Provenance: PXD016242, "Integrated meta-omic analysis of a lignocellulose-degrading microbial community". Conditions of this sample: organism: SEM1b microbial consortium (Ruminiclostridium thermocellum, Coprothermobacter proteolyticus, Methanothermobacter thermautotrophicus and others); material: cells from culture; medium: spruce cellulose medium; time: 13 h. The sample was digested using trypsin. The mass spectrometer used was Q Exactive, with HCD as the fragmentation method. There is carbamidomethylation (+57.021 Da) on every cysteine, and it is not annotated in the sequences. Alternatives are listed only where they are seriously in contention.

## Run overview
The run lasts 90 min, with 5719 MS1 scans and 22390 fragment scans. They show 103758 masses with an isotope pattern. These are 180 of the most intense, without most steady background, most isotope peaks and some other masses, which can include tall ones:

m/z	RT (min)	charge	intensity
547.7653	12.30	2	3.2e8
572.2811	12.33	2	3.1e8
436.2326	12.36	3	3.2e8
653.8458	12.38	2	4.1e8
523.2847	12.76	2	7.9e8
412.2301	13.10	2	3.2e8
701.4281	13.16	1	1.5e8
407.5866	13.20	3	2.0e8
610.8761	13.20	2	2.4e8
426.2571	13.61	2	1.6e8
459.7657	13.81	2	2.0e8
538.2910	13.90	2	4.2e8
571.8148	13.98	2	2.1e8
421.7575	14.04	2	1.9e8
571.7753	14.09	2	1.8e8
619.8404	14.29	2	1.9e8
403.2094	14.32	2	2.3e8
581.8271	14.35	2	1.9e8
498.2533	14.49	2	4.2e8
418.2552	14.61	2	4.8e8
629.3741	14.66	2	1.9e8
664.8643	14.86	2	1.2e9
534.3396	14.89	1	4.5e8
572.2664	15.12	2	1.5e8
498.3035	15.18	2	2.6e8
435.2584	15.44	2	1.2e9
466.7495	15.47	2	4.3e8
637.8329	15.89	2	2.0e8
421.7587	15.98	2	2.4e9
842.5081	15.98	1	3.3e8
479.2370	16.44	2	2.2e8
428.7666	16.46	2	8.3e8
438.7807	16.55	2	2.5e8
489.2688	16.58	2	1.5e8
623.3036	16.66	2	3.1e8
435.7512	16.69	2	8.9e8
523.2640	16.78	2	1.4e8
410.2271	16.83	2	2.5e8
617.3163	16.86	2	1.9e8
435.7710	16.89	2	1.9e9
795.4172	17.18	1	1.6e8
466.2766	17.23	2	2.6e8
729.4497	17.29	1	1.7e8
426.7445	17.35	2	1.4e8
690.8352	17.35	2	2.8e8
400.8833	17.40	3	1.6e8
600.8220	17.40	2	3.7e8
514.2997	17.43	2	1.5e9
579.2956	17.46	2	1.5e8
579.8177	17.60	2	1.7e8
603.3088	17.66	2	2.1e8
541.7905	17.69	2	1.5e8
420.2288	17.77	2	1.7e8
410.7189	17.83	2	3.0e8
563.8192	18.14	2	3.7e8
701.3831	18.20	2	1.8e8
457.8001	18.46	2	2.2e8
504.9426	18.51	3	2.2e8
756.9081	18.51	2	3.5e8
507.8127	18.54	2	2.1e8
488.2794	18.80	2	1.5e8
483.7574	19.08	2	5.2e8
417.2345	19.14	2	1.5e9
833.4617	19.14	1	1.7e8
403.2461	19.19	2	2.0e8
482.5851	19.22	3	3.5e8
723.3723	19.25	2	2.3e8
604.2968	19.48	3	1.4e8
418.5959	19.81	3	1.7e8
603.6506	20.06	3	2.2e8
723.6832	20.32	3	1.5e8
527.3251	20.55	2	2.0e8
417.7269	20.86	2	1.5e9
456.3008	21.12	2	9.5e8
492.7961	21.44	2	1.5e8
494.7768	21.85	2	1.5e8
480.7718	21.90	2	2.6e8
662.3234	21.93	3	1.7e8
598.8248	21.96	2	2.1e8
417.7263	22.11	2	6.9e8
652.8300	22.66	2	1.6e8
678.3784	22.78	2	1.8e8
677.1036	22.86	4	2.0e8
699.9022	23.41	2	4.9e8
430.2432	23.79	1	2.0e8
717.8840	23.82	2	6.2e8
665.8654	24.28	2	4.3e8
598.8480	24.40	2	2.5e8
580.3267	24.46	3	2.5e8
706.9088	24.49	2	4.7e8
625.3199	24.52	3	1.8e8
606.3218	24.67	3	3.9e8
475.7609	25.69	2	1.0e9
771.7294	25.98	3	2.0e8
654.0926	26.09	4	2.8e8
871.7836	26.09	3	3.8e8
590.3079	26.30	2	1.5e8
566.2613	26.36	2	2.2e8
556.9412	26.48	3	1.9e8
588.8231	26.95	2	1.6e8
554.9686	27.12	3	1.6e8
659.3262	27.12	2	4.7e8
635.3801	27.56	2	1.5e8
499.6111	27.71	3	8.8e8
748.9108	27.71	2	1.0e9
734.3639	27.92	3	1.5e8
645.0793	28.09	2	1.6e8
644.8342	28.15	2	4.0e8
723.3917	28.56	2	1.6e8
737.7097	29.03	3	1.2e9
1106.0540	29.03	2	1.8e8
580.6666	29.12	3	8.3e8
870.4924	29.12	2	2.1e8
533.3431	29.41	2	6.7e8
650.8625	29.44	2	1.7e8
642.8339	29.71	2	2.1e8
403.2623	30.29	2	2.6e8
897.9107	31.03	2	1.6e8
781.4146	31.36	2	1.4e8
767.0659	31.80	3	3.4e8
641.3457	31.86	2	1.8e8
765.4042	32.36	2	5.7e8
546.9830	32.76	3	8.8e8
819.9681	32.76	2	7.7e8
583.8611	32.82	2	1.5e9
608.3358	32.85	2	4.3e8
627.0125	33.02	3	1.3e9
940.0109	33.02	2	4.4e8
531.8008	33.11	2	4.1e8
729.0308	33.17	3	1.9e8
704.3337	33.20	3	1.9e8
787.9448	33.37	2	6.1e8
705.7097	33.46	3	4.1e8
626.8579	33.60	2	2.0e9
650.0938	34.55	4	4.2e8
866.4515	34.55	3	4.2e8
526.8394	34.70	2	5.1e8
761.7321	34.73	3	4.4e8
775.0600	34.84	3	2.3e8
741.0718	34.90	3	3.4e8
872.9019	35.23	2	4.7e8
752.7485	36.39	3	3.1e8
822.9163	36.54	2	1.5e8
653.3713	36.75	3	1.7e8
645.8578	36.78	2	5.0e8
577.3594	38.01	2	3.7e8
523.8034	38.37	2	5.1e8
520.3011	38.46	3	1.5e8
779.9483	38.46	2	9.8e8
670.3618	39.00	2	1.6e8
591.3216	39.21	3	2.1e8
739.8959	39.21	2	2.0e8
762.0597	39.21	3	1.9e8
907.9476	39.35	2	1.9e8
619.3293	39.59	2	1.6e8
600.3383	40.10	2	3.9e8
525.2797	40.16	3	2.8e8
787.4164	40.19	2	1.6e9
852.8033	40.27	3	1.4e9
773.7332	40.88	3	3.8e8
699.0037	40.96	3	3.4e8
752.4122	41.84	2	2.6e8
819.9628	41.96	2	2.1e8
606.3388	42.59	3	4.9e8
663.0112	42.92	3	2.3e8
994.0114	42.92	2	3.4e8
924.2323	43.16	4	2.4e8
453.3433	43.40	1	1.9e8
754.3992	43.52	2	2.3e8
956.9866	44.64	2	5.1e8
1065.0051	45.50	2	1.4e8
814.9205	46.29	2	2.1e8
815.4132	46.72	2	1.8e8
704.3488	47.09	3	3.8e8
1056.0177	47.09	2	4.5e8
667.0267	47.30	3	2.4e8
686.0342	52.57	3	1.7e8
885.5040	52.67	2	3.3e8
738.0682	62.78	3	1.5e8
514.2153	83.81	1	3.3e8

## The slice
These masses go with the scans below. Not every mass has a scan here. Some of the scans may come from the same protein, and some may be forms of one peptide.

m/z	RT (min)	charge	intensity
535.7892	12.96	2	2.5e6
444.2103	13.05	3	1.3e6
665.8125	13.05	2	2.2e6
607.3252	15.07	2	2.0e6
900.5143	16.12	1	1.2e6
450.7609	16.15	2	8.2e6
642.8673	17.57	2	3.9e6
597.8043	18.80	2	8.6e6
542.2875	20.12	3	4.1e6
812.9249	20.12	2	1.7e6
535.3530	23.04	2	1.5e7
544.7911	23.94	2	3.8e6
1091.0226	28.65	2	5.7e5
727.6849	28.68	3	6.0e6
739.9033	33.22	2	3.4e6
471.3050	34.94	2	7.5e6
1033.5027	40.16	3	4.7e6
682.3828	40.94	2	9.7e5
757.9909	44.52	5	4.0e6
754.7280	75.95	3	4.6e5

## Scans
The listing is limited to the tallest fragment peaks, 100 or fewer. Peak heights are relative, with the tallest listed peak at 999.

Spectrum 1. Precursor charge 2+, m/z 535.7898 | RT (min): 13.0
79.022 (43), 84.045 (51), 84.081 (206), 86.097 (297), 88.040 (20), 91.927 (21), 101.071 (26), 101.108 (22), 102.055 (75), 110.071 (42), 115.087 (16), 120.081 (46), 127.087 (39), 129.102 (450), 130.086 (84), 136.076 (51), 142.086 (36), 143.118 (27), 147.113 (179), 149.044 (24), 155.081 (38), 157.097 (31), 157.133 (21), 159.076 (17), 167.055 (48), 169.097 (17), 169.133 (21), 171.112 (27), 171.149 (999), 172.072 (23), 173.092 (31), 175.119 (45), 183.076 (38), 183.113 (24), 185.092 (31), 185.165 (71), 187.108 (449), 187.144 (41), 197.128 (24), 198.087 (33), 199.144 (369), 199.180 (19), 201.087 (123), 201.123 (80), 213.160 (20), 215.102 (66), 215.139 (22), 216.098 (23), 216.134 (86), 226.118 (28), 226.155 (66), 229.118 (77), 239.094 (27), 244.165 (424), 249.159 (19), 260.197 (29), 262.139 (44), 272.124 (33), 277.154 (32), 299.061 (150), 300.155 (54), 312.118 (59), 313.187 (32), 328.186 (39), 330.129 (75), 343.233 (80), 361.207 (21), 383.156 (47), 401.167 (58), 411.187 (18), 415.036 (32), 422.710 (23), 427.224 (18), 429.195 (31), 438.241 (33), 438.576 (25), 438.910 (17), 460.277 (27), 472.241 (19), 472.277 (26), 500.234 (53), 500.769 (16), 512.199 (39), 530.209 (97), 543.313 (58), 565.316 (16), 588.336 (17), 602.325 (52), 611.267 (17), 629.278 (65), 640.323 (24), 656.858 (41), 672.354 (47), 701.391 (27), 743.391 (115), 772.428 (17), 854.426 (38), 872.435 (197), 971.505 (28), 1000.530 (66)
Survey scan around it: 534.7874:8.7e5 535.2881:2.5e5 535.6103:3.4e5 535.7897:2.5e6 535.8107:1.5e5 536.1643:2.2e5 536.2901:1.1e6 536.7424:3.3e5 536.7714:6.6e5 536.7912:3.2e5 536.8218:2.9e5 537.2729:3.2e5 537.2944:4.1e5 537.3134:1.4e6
Top candidate: VVEAEAEVPK, probability 0.99
From: Flotillin-like protein FloA (floA, A3DDR3, Acetivibrio thermocellus)
Interpreted peaks: 84.045 is E-H2O immonium | 84.081 is K-NH3 immonium | 101.108 is K immonium | 102.055 is E immonium | 129.102 is y1-H2O | 130.086 is y1-NH3 | 147.113 is y1 | 171.149 is a2 | 199.144 is b2 | 226.155 is y2-H2O | 244.165 is y2 | 272.124 is internal AEA | 300.155 is internal VEA | 312.118 is internal EAE-H2O | 328.186 is b3 | 330.129 is internal EAE | 343.233 is y3 | 401.167 is internal EAEA | 429.195 is internal VEAE | 472.277 is y4 | 543.313 is y5 | 672.354 is y6 | 743.391 is y7 | 854.426 is y8-H2O | 872.435 is y8 | 971.505 is y9

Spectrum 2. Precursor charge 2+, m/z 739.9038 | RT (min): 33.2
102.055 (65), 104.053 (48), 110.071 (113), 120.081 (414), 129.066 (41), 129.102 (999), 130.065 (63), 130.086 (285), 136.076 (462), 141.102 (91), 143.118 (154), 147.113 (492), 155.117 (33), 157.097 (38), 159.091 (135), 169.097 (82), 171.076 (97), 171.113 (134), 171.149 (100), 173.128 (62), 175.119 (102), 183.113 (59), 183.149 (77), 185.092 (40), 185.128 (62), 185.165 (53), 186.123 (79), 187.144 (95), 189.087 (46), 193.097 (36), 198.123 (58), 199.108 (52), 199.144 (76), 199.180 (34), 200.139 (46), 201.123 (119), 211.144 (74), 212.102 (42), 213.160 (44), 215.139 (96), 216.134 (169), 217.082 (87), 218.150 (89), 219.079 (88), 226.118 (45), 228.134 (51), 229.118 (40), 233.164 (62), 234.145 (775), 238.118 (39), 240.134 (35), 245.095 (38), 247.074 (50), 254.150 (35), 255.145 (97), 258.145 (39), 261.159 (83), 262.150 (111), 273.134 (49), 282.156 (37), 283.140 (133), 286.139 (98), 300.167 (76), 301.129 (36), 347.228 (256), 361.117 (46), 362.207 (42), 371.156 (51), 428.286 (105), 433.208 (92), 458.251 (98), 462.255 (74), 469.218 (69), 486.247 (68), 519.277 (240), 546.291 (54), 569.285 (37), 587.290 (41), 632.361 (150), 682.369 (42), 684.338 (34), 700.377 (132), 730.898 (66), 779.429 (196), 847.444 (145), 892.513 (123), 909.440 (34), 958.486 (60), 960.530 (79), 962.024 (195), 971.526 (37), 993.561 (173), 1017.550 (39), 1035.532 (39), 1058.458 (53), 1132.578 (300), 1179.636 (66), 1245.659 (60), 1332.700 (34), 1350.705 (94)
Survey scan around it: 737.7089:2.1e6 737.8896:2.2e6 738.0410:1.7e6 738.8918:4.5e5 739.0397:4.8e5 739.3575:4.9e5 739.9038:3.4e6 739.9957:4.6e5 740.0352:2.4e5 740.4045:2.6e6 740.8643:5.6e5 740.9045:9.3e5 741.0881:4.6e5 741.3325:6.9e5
Top candidate: KLMDYLRPN[+0.9840]LSK, probability 0.30; else something unlisted, probability 0.70
From: Histidine--tRNA ligase (hisS, A3DF35, Acetivibrio thermocellus), if the peptide is right
Interpreted peaks: 104.053 is M immonium | 129.102 is y1-H2O | 130.086 is y1-NH3 | 136.076 is Y immonium | 147.113 is y1 | 216.134 is y2-H2O | 234.145 is y2 | 347.228 is y3 | 462.255 is y4 | 730.898 is p-H2O(2+) | 1017.550 is b8 | 1132.578 is b9 | 1245.659 is b10 | 1332.700 is b11 | 1350.705 is y11

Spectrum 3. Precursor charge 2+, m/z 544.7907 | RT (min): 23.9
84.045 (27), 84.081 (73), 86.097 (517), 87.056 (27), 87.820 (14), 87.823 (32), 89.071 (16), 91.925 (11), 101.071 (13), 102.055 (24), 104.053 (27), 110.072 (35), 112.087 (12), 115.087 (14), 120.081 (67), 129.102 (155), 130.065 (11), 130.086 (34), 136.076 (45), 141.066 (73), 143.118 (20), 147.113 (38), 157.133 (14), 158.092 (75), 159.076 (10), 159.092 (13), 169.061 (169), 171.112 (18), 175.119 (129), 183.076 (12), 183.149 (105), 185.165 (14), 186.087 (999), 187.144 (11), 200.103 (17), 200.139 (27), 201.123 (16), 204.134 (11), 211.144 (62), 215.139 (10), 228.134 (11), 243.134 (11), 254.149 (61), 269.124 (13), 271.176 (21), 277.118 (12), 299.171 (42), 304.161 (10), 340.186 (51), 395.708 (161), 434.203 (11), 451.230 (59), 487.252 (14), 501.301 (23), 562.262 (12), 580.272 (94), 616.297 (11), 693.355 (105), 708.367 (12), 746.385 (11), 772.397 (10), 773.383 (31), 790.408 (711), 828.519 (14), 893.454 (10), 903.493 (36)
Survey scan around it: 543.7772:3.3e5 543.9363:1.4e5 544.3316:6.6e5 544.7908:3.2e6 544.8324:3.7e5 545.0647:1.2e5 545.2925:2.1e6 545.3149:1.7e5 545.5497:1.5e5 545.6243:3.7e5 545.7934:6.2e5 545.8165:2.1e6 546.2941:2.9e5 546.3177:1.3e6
Top candidate: ANIPLEFER, probability 0.99
From: Flotillin-like protein FloA (floA, A3DDR3, Acetivibrio thermocellus)
Interpreted peaks: 84.045 is E-H2O immonium | 86.097 is L/I immonium | 87.056 is N immonium | 102.055 is E immonium | 112.087 is R-NH3 immonium | 120.081 is F immonium | 158.092 is a2 | 169.061 is b2-NH3 | 175.119 is y1 | 183.149 is internal IP-CO | 186.087 is b2 | 200.139 is internal NI-CO | 211.144 is internal IP | 215.139 is internal LE-CO | 228.134 is internal NI | 243.134 is internal LE | 271.176 is a3 | 277.118 is internal EF | 299.171 is b3 | 304.161 is y2 | 340.186 is internal PLE | 395.708 is y6(2+) | 434.203 is y3-NH3 | 451.230 is y3 | 487.252 is internal PLEF | 562.262 is y4-H2O | 580.272 is y4 | 616.297 is internal PLEFE | 693.355 is y5 | 772.397 is y6-H2O | 773.383 is y6-NH3 | 790.408 is y6 | 903.493 is y7

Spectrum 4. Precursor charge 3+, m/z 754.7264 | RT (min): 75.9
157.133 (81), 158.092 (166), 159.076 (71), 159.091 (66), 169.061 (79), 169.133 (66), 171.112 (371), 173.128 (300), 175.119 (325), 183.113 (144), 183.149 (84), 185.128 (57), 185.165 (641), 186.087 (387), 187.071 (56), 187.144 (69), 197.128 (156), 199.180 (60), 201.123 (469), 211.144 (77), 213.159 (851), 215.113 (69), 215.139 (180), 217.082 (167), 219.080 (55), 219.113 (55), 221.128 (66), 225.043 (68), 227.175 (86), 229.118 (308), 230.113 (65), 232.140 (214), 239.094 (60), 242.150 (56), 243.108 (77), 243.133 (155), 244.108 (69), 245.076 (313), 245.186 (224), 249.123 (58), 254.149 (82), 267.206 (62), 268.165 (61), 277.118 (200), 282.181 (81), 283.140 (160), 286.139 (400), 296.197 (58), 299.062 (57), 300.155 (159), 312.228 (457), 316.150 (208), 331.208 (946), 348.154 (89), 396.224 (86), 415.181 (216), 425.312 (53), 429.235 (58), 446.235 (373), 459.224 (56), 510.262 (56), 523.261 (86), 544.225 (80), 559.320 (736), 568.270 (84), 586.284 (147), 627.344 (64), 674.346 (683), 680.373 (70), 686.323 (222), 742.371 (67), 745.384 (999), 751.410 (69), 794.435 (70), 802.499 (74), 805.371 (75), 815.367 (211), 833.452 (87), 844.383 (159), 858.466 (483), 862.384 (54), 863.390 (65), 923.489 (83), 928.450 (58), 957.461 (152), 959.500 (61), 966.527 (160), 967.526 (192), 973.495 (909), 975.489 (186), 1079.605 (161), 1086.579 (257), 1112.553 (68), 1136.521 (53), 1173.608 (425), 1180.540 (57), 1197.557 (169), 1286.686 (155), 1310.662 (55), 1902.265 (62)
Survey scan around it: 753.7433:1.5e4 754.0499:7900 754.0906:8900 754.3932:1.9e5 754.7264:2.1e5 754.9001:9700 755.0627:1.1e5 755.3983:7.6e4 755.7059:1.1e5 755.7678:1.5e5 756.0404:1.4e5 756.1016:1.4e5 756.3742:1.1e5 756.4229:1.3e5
Top candidate: GLDAGTAFEILSIDIADIDVGR as its M+1 isotope, probability 0.99
From: Flotillin-like protein FloA (floA, A3DDR3, Acetivibrio thermocellus)
Interpreted peaks: 157.133 is internal IA-CO | 158.092 is y1-NH3 | 159.076 is internal GT | 171.112 is b2 | 173.128 is internal LS-CO | 175.119 is y1 | 183.113 is internal LS-H2O | 185.128 is internal IA | 187.071 is internal DA | 199.180 is internal IL-CO | 201.123 is internal LS | 215.113 is y2-NH3 | 215.139 is internal EI-CO | 219.113 is internal AF | 227.175 is internal IL | 229.118 is internal LD | 230.113 is internal AGT | 232.140 is y2 | 243.133 is internal EI | 249.123 is internal FE-CO | 277.118 is internal FE | 286.139 is b3 | 300.155 is internal LDA | 316.150 is internal SID | 331.208 is y3 | 348.154 is internal AFE | 415.181 is internal DIAD | 429.235 is internal LSID | 446.235 is y4 | 559.320 is y5 | 568.270 is b7-H2O | 586.284 is b7 | 674.346 is y6 | 745.384 is y7 | 844.383 is b9-H2O | 858.466 is y8 | 957.461 is b10-H2O | 973.495 is y9 | 1086.579 is y10 | 1173.608 is y11 | 1286.686 is y12

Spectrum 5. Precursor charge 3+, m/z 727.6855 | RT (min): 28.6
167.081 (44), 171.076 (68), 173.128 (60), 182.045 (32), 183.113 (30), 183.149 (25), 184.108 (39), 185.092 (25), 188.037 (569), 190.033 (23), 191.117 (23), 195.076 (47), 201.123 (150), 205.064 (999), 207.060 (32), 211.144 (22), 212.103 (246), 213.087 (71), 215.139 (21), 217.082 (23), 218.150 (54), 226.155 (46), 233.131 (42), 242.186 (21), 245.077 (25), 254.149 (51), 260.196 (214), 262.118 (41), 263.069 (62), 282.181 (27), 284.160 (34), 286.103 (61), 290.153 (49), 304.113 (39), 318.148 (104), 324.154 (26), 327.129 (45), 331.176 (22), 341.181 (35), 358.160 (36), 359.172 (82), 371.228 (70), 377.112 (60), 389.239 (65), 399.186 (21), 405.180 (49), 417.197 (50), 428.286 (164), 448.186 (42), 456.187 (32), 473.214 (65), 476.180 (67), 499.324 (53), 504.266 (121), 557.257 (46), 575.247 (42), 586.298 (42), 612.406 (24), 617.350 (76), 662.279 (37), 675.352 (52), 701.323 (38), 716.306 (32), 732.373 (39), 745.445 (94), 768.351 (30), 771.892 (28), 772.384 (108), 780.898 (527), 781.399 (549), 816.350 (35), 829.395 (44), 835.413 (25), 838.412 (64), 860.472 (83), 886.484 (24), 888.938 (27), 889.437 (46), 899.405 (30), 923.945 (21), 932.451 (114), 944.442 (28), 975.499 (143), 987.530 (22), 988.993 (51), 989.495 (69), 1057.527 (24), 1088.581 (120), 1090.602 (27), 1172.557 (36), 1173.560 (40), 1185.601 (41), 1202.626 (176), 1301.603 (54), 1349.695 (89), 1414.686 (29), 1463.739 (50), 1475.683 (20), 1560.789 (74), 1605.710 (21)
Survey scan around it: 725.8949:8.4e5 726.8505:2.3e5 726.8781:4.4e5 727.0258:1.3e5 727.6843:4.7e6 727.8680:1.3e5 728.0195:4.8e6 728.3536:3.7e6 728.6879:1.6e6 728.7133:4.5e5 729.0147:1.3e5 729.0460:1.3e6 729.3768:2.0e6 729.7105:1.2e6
Top candidate: GM[+15.9949]ISTDPNFNLDDKIDEIK, probability 0.99
From: Carbamoyl phosphate synthase small chain (carA, A3DE05, Acetivibrio thermocellus)
Interpreted peaks: 173.128 is internal IS-CO | 183.113 is internal IS-H2O | 184.108 is internal PN-CO | 185.092 is internal DP-CO | 201.123 is internal IS | 205.064 is b2 | 212.103 is internal PN | 213.087 is internal DP | 217.082 is internal TD | 242.186 is y2-H2O | 245.077 is internal DE | 254.149 is b3-CH4SO | 260.196 is y2 | 262.118 is internal NF | 286.103 is internal STD-H2O | 290.153 is a3 | 304.113 is internal STD | 318.148 is b3 | 327.129 is internal DPN | 341.181 is b4-CH4SO | 358.160 is internal IDE | 359.172 is internal PNF | 371.228 is y3-H2O | 389.239 is y3 | 405.180 is b4 | 417.197 is internal ISTD | 473.214 is internal PNFN | 504.266 is y4 | 557.257 is b6-CH4SO | 586.298 is internal PNFNL | 617.350 is y5 | 675.352 is y11(2+) | 701.323 is internal PNFNLD | 732.373 is y12(2+) | 745.445 is y6 | 768.351 is b8-CH4SO | 771.892 is y13-H2O(2+) | 772.384 is y13-NH3(2+) | 780.898 is y13(2+) | 781.399 is y13(2+) isotope | 838.412 is y14(2+) | 860.472 is y7 | 888.938 is y15(2+) | 889.437 is y15(2+) isotope | 923.945 is y16-NH3(2+) | 932.451 is y16(2+) | 975.499 is y8 | 988.993 is y17(2+) | 989.495 is y17(2+) isotope | 1088.581 is y9 | 1185.601 is y10-NH3 | 1202.626 is y10 | 1349.695 is y11 | 1463.739 is y12 | 1560.789 is y13

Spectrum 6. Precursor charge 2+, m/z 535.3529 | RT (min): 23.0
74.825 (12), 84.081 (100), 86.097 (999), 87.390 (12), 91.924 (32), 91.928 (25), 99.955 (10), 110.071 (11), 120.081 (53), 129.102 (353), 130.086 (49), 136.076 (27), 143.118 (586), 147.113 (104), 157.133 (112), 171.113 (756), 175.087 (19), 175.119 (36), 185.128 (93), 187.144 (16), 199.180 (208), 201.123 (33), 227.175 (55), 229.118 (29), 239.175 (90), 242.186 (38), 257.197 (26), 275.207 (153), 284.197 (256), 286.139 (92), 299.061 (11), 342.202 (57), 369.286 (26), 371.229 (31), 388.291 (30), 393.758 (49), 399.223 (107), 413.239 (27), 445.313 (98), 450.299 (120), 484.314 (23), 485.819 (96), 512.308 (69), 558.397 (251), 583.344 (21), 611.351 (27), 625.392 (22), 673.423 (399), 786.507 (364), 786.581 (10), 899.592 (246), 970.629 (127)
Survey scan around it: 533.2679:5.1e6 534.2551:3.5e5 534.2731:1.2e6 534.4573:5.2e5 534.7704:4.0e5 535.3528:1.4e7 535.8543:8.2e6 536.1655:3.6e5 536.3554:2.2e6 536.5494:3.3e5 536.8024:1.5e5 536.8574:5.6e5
Top candidate: VALIDLGLKK, probability 0.99
From: Carbamoyl phosphate synthase small chain (carA, A3DE05, Acetivibrio thermocellus)
Interpreted peaks: 84.081 is K-NH3 immonium | 86.097 is L/I immonium | 129.102 is y1-H2O | 130.086 is y1-NH3 | 143.118 is a2 | 147.113 is y1 | 157.133 is internal AL-CO | 171.113 is b2 | 185.128 is internal AL | 199.180 is internal LI-CO | 201.123 is internal ID-CO | 227.175 is internal LI | 229.118 is internal ID | 242.186 is internal LK | 257.197 is y2-H2O | 275.207 is y2 | 284.197 is b3 | 286.139 is internal DLG | 342.202 is internal LID | 388.291 is y3 | 393.758 is y7(2+) | 399.223 is internal IDLG | 413.239 is internal ALID | 445.313 is y4 | 450.299 is y8(2+) | 484.314 is a5 | 485.819 is y9(2+) | 512.308 is b5 | 558.397 is y5 | 625.392 is b6 | 673.423 is y6 | 786.507 is y7 | 899.592 is y8 | 970.629 is y9

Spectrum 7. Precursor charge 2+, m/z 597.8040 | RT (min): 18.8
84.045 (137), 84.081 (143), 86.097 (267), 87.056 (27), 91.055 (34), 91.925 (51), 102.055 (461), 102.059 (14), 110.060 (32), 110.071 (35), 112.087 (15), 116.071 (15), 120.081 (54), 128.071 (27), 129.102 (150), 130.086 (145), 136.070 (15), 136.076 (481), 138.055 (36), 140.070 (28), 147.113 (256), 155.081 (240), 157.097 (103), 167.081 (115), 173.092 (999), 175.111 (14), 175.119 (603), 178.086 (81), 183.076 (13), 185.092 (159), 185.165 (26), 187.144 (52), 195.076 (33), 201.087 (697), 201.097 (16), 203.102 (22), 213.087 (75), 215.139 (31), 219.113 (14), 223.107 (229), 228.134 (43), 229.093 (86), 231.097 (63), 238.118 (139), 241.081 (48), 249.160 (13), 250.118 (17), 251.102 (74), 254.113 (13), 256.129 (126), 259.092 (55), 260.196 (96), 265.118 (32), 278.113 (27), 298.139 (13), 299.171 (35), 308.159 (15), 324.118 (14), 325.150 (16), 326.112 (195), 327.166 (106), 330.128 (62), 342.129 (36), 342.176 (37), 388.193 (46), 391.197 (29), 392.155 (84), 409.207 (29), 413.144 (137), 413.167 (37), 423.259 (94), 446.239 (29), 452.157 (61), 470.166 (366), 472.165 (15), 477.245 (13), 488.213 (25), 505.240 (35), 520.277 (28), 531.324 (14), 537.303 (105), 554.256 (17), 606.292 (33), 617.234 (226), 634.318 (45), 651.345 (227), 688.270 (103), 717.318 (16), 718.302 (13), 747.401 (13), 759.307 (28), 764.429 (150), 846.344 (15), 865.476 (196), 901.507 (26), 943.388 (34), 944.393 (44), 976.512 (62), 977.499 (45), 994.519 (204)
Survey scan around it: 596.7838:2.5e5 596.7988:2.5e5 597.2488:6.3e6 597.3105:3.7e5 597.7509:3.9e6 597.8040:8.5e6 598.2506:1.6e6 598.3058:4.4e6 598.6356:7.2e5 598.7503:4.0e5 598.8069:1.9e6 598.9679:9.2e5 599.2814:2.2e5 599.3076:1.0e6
Top candidate: AEETLNNYLK, probability 0.99
From: Carbamoyl phosphate synthase small chain (carA, A3DE05, Acetivibrio thermocellus)
Interpreted peaks: 84.045 is E-H2O immonium | 84.081 is K-NH3 immonium | 86.097 is L/I immonium | 87.056 is N immonium | 102.055 is E immonium | 129.102 is y1-H2O | 130.086 is y1-NH3 | 136.076 is Y immonium | 147.113 is y1 | 173.092 is a2 | 183.076 is b2-H2O | 187.144 is internal TL-CO | 201.087 is b2 | 201.097 is internal NN-CO | 203.102 is internal ET-CO | 213.087 is internal ET-H2O | 215.139 is internal TL | 228.134 is internal LN | 229.093 is internal NN | 231.097 is internal ET | 241.081 is internal EE-H2O | 250.118 is internal NY-CO | 259.092 is internal EE | 260.196 is y2 | 278.113 is internal NY | 330.128 is b3 | 342.176 is internal LNN | 391.197 is internal NYL | 392.155 is internal NNY | 413.167 is b4-H2O | 423.259 is y3 | 505.240 is internal LNNY | 520.277 is y4-NH3 | 537.303 is y4 | 634.318 is y5-NH3 | 651.345 is y5 | 747.401 is y6-NH3 | 764.429 is y6 | 865.476 is y7 | 976.512 is y8-H2O | 977.499 is y8-NH3 | 994.519 is y8

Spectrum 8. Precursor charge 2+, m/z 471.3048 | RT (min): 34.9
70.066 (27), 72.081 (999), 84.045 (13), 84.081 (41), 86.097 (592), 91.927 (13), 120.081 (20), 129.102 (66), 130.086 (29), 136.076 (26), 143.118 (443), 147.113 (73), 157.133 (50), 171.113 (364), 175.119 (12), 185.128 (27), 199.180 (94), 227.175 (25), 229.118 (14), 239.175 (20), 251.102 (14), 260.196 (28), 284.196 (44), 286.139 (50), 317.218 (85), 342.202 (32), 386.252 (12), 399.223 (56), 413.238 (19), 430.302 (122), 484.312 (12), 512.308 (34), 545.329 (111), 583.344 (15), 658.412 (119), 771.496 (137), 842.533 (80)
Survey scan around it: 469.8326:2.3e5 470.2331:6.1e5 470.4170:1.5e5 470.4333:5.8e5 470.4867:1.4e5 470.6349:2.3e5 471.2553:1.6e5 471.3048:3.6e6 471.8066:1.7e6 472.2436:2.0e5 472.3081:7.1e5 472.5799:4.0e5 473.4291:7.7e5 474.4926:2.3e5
Relative to scan 6, this peptide measures about 128.10 Da lighter. The peaks in common include scan 6's b2, b3, b5 and y1. Shifted by that mass: that scan's y3 to 260.196 (y2 here), y4 to 317.218 (y3 here), y5 to 430.302 (y4 here), y6 to 545.329 (y5 here), y7 to 658.412 (y6 here).
Top candidate: VALIDLGLK, probability 0.99
From: Carbamoyl phosphate synthase small chain (carA, A3DE05, Acetivibrio thermocellus)
Interpreted peaks: 72.081 is V immonium | 84.081 is K-NH3 immonium | 86.097 is L/I immonium | 129.102 is y1-H2O | 130.086 is y1-NH3 | 143.118 is a2 | 147.113 is y1 | 157.133 is internal AL-CO | 171.113 is b2 | 185.128 is internal AL | 199.180 is internal LI-CO | 227.175 is internal LI | 229.118 is internal ID | 260.196 is y2 | 284.196 is b3 | 286.139 is internal DLG | 317.218 is y3 | 342.202 is internal LID | 386.252 is y7(2+) | 399.223 is internal IDLG | 413.238 is internal ALID | 430.302 is y4 | 484.312 is a5 | 512.308 is b5 | 545.329 is y5 | 658.412 is y6 | 771.496 is y7 | 842.533 is y8

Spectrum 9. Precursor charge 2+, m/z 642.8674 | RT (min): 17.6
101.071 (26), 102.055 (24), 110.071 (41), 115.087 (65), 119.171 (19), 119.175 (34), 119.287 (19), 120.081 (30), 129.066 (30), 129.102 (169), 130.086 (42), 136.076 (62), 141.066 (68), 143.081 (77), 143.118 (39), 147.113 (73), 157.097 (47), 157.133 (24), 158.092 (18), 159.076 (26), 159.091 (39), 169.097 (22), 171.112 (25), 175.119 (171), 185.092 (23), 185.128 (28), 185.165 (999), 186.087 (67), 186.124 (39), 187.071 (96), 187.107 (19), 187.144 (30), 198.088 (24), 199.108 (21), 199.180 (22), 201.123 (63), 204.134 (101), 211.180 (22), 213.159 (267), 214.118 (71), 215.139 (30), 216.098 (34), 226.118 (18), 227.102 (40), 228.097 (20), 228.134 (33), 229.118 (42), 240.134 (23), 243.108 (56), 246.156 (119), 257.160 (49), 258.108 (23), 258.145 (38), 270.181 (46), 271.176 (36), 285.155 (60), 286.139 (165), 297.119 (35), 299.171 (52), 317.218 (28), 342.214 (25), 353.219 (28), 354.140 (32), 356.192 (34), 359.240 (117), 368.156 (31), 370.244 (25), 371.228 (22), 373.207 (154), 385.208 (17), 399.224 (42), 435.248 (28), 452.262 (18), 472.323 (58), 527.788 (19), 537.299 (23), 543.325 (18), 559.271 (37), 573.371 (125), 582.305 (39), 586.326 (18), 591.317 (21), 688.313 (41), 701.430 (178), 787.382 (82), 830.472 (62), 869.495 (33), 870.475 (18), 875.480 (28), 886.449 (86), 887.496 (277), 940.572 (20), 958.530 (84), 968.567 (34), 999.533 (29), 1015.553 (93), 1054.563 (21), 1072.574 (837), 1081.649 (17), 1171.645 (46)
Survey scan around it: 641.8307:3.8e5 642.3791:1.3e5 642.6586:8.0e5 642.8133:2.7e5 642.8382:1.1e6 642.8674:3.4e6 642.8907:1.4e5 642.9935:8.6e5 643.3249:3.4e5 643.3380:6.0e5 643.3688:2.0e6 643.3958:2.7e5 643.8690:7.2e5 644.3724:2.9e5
Top candidate: LVGGAGEQTIIAR, probability 0.99
From: Flotillin-like protein FloA (floA, A3DDR3, Acetivibrio thermocellus)
Interpreted peaks: 101.071 is Q immonium | 102.055 is E immonium | 129.066 is internal GA | 129.102 is internal VG-CO | 157.097 is internal VG | 157.133 is internal IA-CO | 158.092 is y1-NH3 | 159.076 is internal GE-CO | 175.119 is y1 | 185.128 is internal IA | 185.165 is a2 | 186.087 is internal GGA | 187.071 is internal GE | 187.144 is internal TI-CO | 213.159 is b2 | 214.118 is internal VGG | 215.139 is internal TI | 243.108 is internal GGAG | 246.156 is y2 | 258.108 is internal EQ | 270.181 is b3 | 285.155 is internal VGGA | 342.214 is y3-NH3 | 359.240 is y3 | 435.248 is y8-H2O(2+) | 472.323 is y4 | 527.788 is y11-H2O(2+) | 573.371 is y5 | 586.326 is y12(2+) | 701.430 is y6 | 830.472 is y7 | 870.475 is y8-NH3 | 887.496 is y8 | 958.530 is y9 | 1015.553 is y10 | 1054.563 is y11-H2O | 1072.574 is y11 | 1171.645 is y12

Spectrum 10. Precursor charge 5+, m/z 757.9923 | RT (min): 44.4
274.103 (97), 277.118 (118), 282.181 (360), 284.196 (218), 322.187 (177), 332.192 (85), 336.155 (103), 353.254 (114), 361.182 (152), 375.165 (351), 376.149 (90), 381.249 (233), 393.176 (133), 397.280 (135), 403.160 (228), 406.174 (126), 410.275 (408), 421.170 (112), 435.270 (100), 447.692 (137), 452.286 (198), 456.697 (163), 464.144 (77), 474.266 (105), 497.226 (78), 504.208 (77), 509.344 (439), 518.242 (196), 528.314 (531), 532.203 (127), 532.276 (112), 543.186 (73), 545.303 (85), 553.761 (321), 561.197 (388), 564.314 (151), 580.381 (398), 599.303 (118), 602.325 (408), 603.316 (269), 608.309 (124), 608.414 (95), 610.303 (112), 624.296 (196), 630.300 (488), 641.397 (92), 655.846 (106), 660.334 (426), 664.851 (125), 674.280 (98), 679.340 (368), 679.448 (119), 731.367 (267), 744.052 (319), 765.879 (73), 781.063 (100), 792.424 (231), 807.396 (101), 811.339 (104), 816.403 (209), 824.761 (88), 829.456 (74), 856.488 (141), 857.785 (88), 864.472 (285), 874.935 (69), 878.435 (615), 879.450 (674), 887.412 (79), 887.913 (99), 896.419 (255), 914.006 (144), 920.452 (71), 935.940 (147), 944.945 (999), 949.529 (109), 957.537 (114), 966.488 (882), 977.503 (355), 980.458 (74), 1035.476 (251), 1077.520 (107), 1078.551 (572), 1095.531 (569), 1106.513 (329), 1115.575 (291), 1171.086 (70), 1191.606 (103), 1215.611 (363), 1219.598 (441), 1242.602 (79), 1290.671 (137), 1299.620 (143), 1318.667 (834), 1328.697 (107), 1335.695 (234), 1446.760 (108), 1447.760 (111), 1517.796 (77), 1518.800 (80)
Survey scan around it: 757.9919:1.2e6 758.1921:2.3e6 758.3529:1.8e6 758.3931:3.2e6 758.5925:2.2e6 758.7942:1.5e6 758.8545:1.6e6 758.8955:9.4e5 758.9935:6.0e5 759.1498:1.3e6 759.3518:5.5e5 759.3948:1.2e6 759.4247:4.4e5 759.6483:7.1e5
Top candidate: unassigned

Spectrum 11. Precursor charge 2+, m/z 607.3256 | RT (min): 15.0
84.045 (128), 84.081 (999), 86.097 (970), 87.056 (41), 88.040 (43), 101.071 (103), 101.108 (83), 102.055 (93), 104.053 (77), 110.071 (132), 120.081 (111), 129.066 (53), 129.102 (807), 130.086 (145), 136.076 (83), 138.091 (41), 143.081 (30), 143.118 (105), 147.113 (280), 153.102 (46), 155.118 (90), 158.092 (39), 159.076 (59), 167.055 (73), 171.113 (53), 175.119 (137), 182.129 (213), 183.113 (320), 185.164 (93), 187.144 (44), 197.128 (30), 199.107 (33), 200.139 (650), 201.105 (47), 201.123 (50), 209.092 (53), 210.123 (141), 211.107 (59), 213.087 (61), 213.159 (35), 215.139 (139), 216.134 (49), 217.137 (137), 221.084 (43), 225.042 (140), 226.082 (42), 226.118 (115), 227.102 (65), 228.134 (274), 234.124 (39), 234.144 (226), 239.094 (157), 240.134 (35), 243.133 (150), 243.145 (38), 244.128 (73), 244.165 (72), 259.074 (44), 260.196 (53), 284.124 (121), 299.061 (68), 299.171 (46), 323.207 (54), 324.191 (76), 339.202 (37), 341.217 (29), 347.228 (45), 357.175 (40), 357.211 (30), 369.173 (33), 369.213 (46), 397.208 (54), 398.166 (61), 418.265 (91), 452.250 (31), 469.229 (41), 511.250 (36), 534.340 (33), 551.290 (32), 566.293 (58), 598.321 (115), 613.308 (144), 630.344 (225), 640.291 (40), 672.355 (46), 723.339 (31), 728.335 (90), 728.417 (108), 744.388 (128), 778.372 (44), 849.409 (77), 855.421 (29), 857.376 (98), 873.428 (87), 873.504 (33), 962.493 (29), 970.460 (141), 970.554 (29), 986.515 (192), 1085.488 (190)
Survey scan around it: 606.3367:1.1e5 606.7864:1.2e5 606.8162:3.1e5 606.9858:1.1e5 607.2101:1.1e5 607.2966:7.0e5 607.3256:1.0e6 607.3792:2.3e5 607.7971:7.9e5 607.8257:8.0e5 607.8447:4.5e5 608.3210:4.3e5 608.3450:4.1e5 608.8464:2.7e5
Top candidate: QVLENPDAISK, probability 0.99
From: Flotillin-like protein FloA (floA, A3DDR3, Acetivibrio thermocellus)
Interpreted peaks: 84.045 is E-H2O immonium | 84.081 is K-NH3 immonium | 86.097 is L/I immonium | 87.056 is N immonium | 88.040 is D immonium | 101.071 is a1 | 101.108 is K immonium | 102.055 is E immonium | 129.102 is y1-H2O | 130.086 is y1-NH3 | 147.113 is y1 | 200.139 is a2 | 210.123 is b2-H2O | 211.107 is b2-NH3 | 216.134 is y2-H2O | 228.134 is b2 | 234.144 is y2 | 284.124 is internal PDA | 323.207 is b3-H2O | 324.191 is b3-NH3 | 341.217 is b3 | 347.228 is y3 | 357.175 is internal LEN | 397.208 is internal PDAI | 398.166 is internal NPDA | 418.265 is y4 | 452.250 is b4-H2O | 566.293 is b5-H2O | 598.321 is p-H2O(2+) | 630.344 is y6 | 744.388 is y7 | 778.372 is b7-H2O | 849.409 is b8-H2O | 855.421 is y8-H2O | 873.428 is y8 | 962.493 is b9-H2O | 986.515 is y9

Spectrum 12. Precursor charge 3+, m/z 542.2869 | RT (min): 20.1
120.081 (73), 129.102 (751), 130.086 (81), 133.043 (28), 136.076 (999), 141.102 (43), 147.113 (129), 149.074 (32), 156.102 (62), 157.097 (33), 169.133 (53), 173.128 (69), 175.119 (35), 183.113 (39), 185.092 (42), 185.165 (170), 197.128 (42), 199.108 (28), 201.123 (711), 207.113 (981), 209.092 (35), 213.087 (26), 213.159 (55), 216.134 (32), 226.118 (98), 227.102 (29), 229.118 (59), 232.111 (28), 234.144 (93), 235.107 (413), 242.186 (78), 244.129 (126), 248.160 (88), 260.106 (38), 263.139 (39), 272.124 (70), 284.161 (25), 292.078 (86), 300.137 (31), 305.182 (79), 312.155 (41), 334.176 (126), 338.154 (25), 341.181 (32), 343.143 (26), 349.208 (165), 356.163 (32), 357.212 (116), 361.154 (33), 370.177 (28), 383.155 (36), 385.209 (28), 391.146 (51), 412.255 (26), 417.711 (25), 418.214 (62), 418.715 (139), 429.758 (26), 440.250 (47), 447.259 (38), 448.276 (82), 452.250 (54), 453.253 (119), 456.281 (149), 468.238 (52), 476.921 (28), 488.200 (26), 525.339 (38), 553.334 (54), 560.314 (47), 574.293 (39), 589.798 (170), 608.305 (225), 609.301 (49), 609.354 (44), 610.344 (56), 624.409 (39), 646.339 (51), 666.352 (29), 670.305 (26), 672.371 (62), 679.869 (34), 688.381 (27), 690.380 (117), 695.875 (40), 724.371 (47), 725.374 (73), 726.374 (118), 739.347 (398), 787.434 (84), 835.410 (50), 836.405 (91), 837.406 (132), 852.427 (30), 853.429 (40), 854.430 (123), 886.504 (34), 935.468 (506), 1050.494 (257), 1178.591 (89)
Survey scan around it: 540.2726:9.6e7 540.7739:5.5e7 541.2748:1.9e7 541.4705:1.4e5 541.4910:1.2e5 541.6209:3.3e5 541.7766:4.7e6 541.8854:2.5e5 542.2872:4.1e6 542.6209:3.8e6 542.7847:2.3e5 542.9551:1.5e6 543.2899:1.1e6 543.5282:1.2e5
Top candidate: AYVIKDPVMCVTTK, probability 0.99
From: Carbamoyl phosphate synthase small chain (carA, A3DE05, Acetivibrio thermocellus)
Interpreted peaks: 129.102 is y1-H2O | 130.086 is y1-NH3 | 133.043 is C(cam) immonium | 136.076 is Y immonium | 147.113 is y1 | 169.133 is internal PV-CO | 173.128 is internal VT-CO | 183.113 is internal VT-H2O | 185.092 is internal DP-CO | 185.165 is internal VI-CO | 197.128 is internal PV | 201.123 is internal VT | 207.113 is a2 | 213.087 is internal DP | 213.159 is internal VI | 216.134 is internal KD-CO | 232.111 is internal CV-CO | 235.107 is b2 | 242.186 is internal IK | 244.129 is internal KD | 248.160 is y2 | 260.106 is internal CV | 263.139 is internal YV | 292.078 is internal MC | 312.155 is internal DPV | 334.176 is b3 | 341.181 is internal KDP | 343.143 is internal CVT-H2O | 349.208 is y3 | 357.212 is internal IKD | 361.154 is internal CVT | 370.177 is y6(2+) | 391.146 is internal VMC | 440.250 is internal KDPV | 447.259 is b4 | 448.276 is y4 | 456.281 is internal VIKD | 468.238 is y8(2+) | 488.200 is internal PVMC | 589.798 is y10(2+) | 608.305 is y5 | 646.339 is y11(2+) | 672.371 is b6-H2O | 690.380 is b6 | 695.875 is y12(2+) | 739.347 is y6 | 787.434 is b7 | 886.504 is b8 | 935.468 is y8 | 1050.494 is y9 | 1178.591 is y10

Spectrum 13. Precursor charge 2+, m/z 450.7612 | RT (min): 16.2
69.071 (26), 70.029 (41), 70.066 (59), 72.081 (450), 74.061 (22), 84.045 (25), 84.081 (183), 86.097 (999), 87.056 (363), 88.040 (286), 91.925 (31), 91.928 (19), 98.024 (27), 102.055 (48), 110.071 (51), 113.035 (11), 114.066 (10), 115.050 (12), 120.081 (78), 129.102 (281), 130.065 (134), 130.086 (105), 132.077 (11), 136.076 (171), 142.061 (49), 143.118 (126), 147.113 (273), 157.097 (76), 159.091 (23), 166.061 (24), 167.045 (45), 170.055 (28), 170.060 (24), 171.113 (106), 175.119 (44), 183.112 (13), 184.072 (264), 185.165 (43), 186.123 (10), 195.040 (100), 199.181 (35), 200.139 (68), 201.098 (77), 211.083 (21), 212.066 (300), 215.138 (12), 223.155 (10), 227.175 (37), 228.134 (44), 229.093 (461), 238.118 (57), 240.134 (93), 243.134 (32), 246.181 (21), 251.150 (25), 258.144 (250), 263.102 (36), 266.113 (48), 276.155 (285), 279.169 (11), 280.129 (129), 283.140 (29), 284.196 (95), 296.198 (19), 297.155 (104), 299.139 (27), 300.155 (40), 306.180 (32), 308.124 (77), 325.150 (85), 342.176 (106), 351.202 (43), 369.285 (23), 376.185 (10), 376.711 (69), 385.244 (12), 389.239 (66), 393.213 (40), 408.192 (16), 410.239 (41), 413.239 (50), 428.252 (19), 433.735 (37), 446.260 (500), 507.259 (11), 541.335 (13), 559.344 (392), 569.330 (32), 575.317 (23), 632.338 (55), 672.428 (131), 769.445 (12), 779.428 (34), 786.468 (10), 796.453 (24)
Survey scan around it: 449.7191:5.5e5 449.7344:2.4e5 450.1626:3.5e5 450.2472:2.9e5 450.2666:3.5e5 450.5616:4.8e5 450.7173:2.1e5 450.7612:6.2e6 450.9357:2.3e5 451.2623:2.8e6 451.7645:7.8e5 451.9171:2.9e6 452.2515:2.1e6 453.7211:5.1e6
Top candidate: NNIIGIEK, probability 0.99
From: Carbamoyl phosphate synthase small chain (carA, A3DE05, Acetivibrio thermocellus)
Interpreted peaks: 84.045 is E-H2O immonium | 84.081 is K-NH3 immonium | 86.097 is L/I immonium | 87.056 is a1 | 102.055 is E immonium | 129.102 is y1-H2O | 130.086 is y1-NH3 | 143.118 is internal IG-CO | 147.113 is y1 | 171.113 is internal IG | 199.181 is internal II-CO | 200.139 is internal NI-CO | 201.098 is a2 | 211.083 is b2-H2O | 212.066 is b2-NH3 | 215.138 is internal IE-CO | 227.175 is internal II | 228.134 is internal NI | 229.093 is b2 | 243.134 is internal IE | 258.144 is y2-H2O | 276.155 is y2 | 284.196 is internal IIG | 300.155 is internal GIE | 325.150 is b3-NH3 | 342.176 is b3 | 389.239 is y3 | 413.239 is internal IGIE | 428.252 is y4-H2O | 446.260 is y4 | 541.335 is y5-H2O | 559.344 is y5 | 672.428 is y6 | 769.445 is y7-NH3 | 786.468 is y7

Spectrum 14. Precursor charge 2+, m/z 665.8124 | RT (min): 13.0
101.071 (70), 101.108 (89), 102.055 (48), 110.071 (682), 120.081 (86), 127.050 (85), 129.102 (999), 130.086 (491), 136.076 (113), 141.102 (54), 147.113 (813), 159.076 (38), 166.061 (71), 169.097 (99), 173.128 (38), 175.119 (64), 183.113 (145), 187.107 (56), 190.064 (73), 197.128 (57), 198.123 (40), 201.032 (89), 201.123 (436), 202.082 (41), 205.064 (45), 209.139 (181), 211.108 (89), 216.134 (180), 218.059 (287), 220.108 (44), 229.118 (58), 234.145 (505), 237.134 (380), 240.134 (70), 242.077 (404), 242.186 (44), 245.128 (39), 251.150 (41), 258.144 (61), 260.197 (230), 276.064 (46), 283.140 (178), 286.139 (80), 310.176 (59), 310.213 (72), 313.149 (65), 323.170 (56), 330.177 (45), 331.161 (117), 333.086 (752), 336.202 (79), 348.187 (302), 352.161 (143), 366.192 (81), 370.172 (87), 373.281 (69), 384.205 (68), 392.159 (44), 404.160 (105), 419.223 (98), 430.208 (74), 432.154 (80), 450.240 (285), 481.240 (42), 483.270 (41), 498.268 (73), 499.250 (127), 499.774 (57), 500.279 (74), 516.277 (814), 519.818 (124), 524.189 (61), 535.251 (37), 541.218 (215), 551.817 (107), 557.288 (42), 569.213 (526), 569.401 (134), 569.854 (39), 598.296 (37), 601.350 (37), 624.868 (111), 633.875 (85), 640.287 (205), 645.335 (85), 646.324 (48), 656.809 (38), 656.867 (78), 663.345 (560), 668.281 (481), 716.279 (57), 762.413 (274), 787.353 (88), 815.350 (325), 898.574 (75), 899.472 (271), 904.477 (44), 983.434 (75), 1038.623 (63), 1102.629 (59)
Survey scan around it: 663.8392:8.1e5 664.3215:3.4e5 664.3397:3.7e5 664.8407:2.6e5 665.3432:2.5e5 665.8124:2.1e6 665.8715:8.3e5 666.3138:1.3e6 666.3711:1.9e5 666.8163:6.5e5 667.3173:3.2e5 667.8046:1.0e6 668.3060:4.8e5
Top candidate: GCDVHVFPANSK, probability 0.99
From: Carbamoyl phosphate synthase small chain (carA, A3DE05, Acetivibrio thermocellus)
Interpreted peaks: 101.108 is K immonium | 110.071 is H immonium | 120.081 is F immonium | 129.102 is y1-H2O | 130.086 is y1-NH3 | 141.102 is internal PA-CO | 147.113 is y1 | 169.097 is internal PA | 190.064 is a2 | 202.082 is internal NS | 209.139 is internal VH-CO | 216.134 is y2-H2O | 218.059 is b2 | 234.145 is y2 | 237.134 is internal VH | 245.128 is internal FP | 276.064 is internal CD | 283.140 is internal PAN | 323.170 is y6-H2O(2+) | 330.177 is y3-H2O | 331.161 is y3-NH3 | 333.086 is b3 | 336.202 is internal VHV | 348.187 is y3 | 352.161 is internal DVH | 370.172 is internal PANS | 384.205 is internal HVF | 404.160 is a4 | 419.223 is y4 | 430.208 is internal FPAN | 432.154 is b4 | 450.240 is y8(2+) | 483.270 is internal VHVF | 498.268 is y5-H2O | 499.250 is y5-NH3 | 499.774 is y9(2+) | 516.277 is y5 | 541.218 is a5 | 557.288 is y10(2+) | 569.213 is b5 | 640.287 is a6 | 645.335 is y6-H2O | 646.324 is y6-NH3 | 656.809 is p-H2O(2+) | 663.345 is y6 | 668.281 is b6 | 762.413 is y7 | 787.353 is a7 | 815.350 is b7 | 899.472 is y8 | 983.434 is b9

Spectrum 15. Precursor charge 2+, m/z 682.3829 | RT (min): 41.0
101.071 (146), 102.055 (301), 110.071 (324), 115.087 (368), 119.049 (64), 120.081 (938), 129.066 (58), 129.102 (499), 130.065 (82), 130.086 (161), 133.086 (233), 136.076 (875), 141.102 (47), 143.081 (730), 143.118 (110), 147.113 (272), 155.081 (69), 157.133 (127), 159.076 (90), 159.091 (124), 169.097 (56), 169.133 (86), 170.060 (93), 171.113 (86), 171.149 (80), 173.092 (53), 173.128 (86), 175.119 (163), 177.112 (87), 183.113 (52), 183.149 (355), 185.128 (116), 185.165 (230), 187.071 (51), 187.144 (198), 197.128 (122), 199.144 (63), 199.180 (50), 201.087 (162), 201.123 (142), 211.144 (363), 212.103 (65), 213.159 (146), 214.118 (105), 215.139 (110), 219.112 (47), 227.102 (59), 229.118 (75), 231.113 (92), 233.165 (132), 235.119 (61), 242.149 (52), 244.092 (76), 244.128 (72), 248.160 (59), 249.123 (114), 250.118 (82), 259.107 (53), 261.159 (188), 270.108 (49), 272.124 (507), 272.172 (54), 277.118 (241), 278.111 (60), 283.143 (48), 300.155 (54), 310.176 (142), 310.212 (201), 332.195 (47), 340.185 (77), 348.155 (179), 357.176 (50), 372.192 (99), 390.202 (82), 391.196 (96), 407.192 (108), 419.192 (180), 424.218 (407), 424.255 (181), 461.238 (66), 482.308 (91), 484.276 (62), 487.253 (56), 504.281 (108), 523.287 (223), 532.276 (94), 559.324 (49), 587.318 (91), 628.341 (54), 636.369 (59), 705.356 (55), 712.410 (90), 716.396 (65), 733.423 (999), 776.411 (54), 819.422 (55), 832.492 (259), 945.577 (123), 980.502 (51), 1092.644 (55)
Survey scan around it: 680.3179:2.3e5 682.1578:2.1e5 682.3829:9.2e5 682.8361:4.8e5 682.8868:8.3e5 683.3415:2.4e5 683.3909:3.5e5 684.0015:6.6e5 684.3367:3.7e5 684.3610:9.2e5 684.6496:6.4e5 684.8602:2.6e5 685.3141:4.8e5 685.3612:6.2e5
Top candidate: AAEFLVPLVNYK, probability 0.99
From: Periplasmic binding protein/LacI transcriptional regulator (Cthe_0393, A3DCF2, Acetivibrio thermocellus)
Interpreted peaks: 102.055 is E immonium | 115.087 is a2 | 120.081 is F immonium | 129.102 is y1-H2O | 130.086 is y1-NH3 | 136.076 is Y immonium | 143.081 is b2 | 147.113 is y1 | 169.133 is internal VP-CO | 173.092 is internal AE-CO | 183.149 is internal PL-CO | 185.165 is internal LV-CO | 197.128 is internal VP | 201.087 is internal AE | 211.144 is internal PL | 213.159 is internal LV | 214.118 is internal VN | 233.165 is internal FL-CO | 244.128 is a3 | 249.123 is internal EF-CO | 250.118 is internal NY-CO | 259.107 is internal EF-H2O | 261.159 is internal FL | 272.124 is b3 | 277.118 is internal EF | 278.111 is internal NY | 310.176 is y2 | 310.212 is internal LVP | 348.155 is internal AEF | 372.192 is internal EFL-H2O | 390.202 is internal EFL | 391.196 is a4 | 407.192 is y3-NH3 | 419.192 is b4 | 424.218 is y3 | 424.255 is internal PLVN | 461.238 is internal AEFL | 504.281 is a5 | 523.287 is y4 | 532.276 is b5 | 587.318 is internal PLVNY | 636.369 is y5 | 716.396 is y6-NH3 | 733.423 is y6 | 832.492 is y7 | 945.577 is y8 | 1092.644 is y9

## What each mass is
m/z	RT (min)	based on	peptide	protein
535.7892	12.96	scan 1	VVEAEAEVPK	floA
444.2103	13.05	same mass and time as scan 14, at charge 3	GCDVHVFPANSK	carA
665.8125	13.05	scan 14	GCDVHVFPANSK	carA
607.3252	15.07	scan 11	QVLENPDAISK	floA
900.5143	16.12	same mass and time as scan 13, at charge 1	NNIIGIEK	carA
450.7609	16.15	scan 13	NNIIGIEK	carA
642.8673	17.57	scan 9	LVGGAGEQTIIAR	floA
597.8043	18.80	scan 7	AEETLNNYLK	carA
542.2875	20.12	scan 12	AYVIKDPVMCVTTK	carA
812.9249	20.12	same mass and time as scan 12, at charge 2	AYVIKDPVMCVTTK	carA
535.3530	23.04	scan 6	VALIDLGLKK	carA
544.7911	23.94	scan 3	ANIPLEFER	floA
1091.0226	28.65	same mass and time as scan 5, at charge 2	GM[+15.9949]ISTDPNFNLDDKIDEIK	carA
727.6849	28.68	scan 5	GM[+15.9949]ISTDPNFNLDDKIDEIK	carA
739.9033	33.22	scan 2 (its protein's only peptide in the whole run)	KLMDYLRPN[+0.9840]LSK (only a guess)	hisS, if the peptide is right (rests on one peptide)
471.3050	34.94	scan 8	VALIDLGLK	carA
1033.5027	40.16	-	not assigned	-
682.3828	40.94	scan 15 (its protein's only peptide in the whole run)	AAEFLVPLVNYK	Periplasmic binding protein/LacI transcriptional regulator (A3DCF2) (rests on one peptide)
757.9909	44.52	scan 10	not assigned	-
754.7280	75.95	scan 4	GLDAGTAFEILSIDIADIDVGR as its M+1 isotope	floA

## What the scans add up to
- Scans 1, 3, 4, 9 and 11: 5 peptides of Flotillin-like protein FloA (floA, A3DDR3, Acetivibrio thermocellus). These scans cover residues 99-107, 161-173, 190-200, 206-227 and 274-283 of its 329 residues.
- Scans 5, 6, 7, 8, 12, 13 and 14: 7 peptides of Carbamoyl phosphate synthase small chain (carA, A3DE05, Acetivibrio thermocellus). These scans cover residues 92-101, 103-110, 128-160, 172-181 and 191-202 of its 357 residues.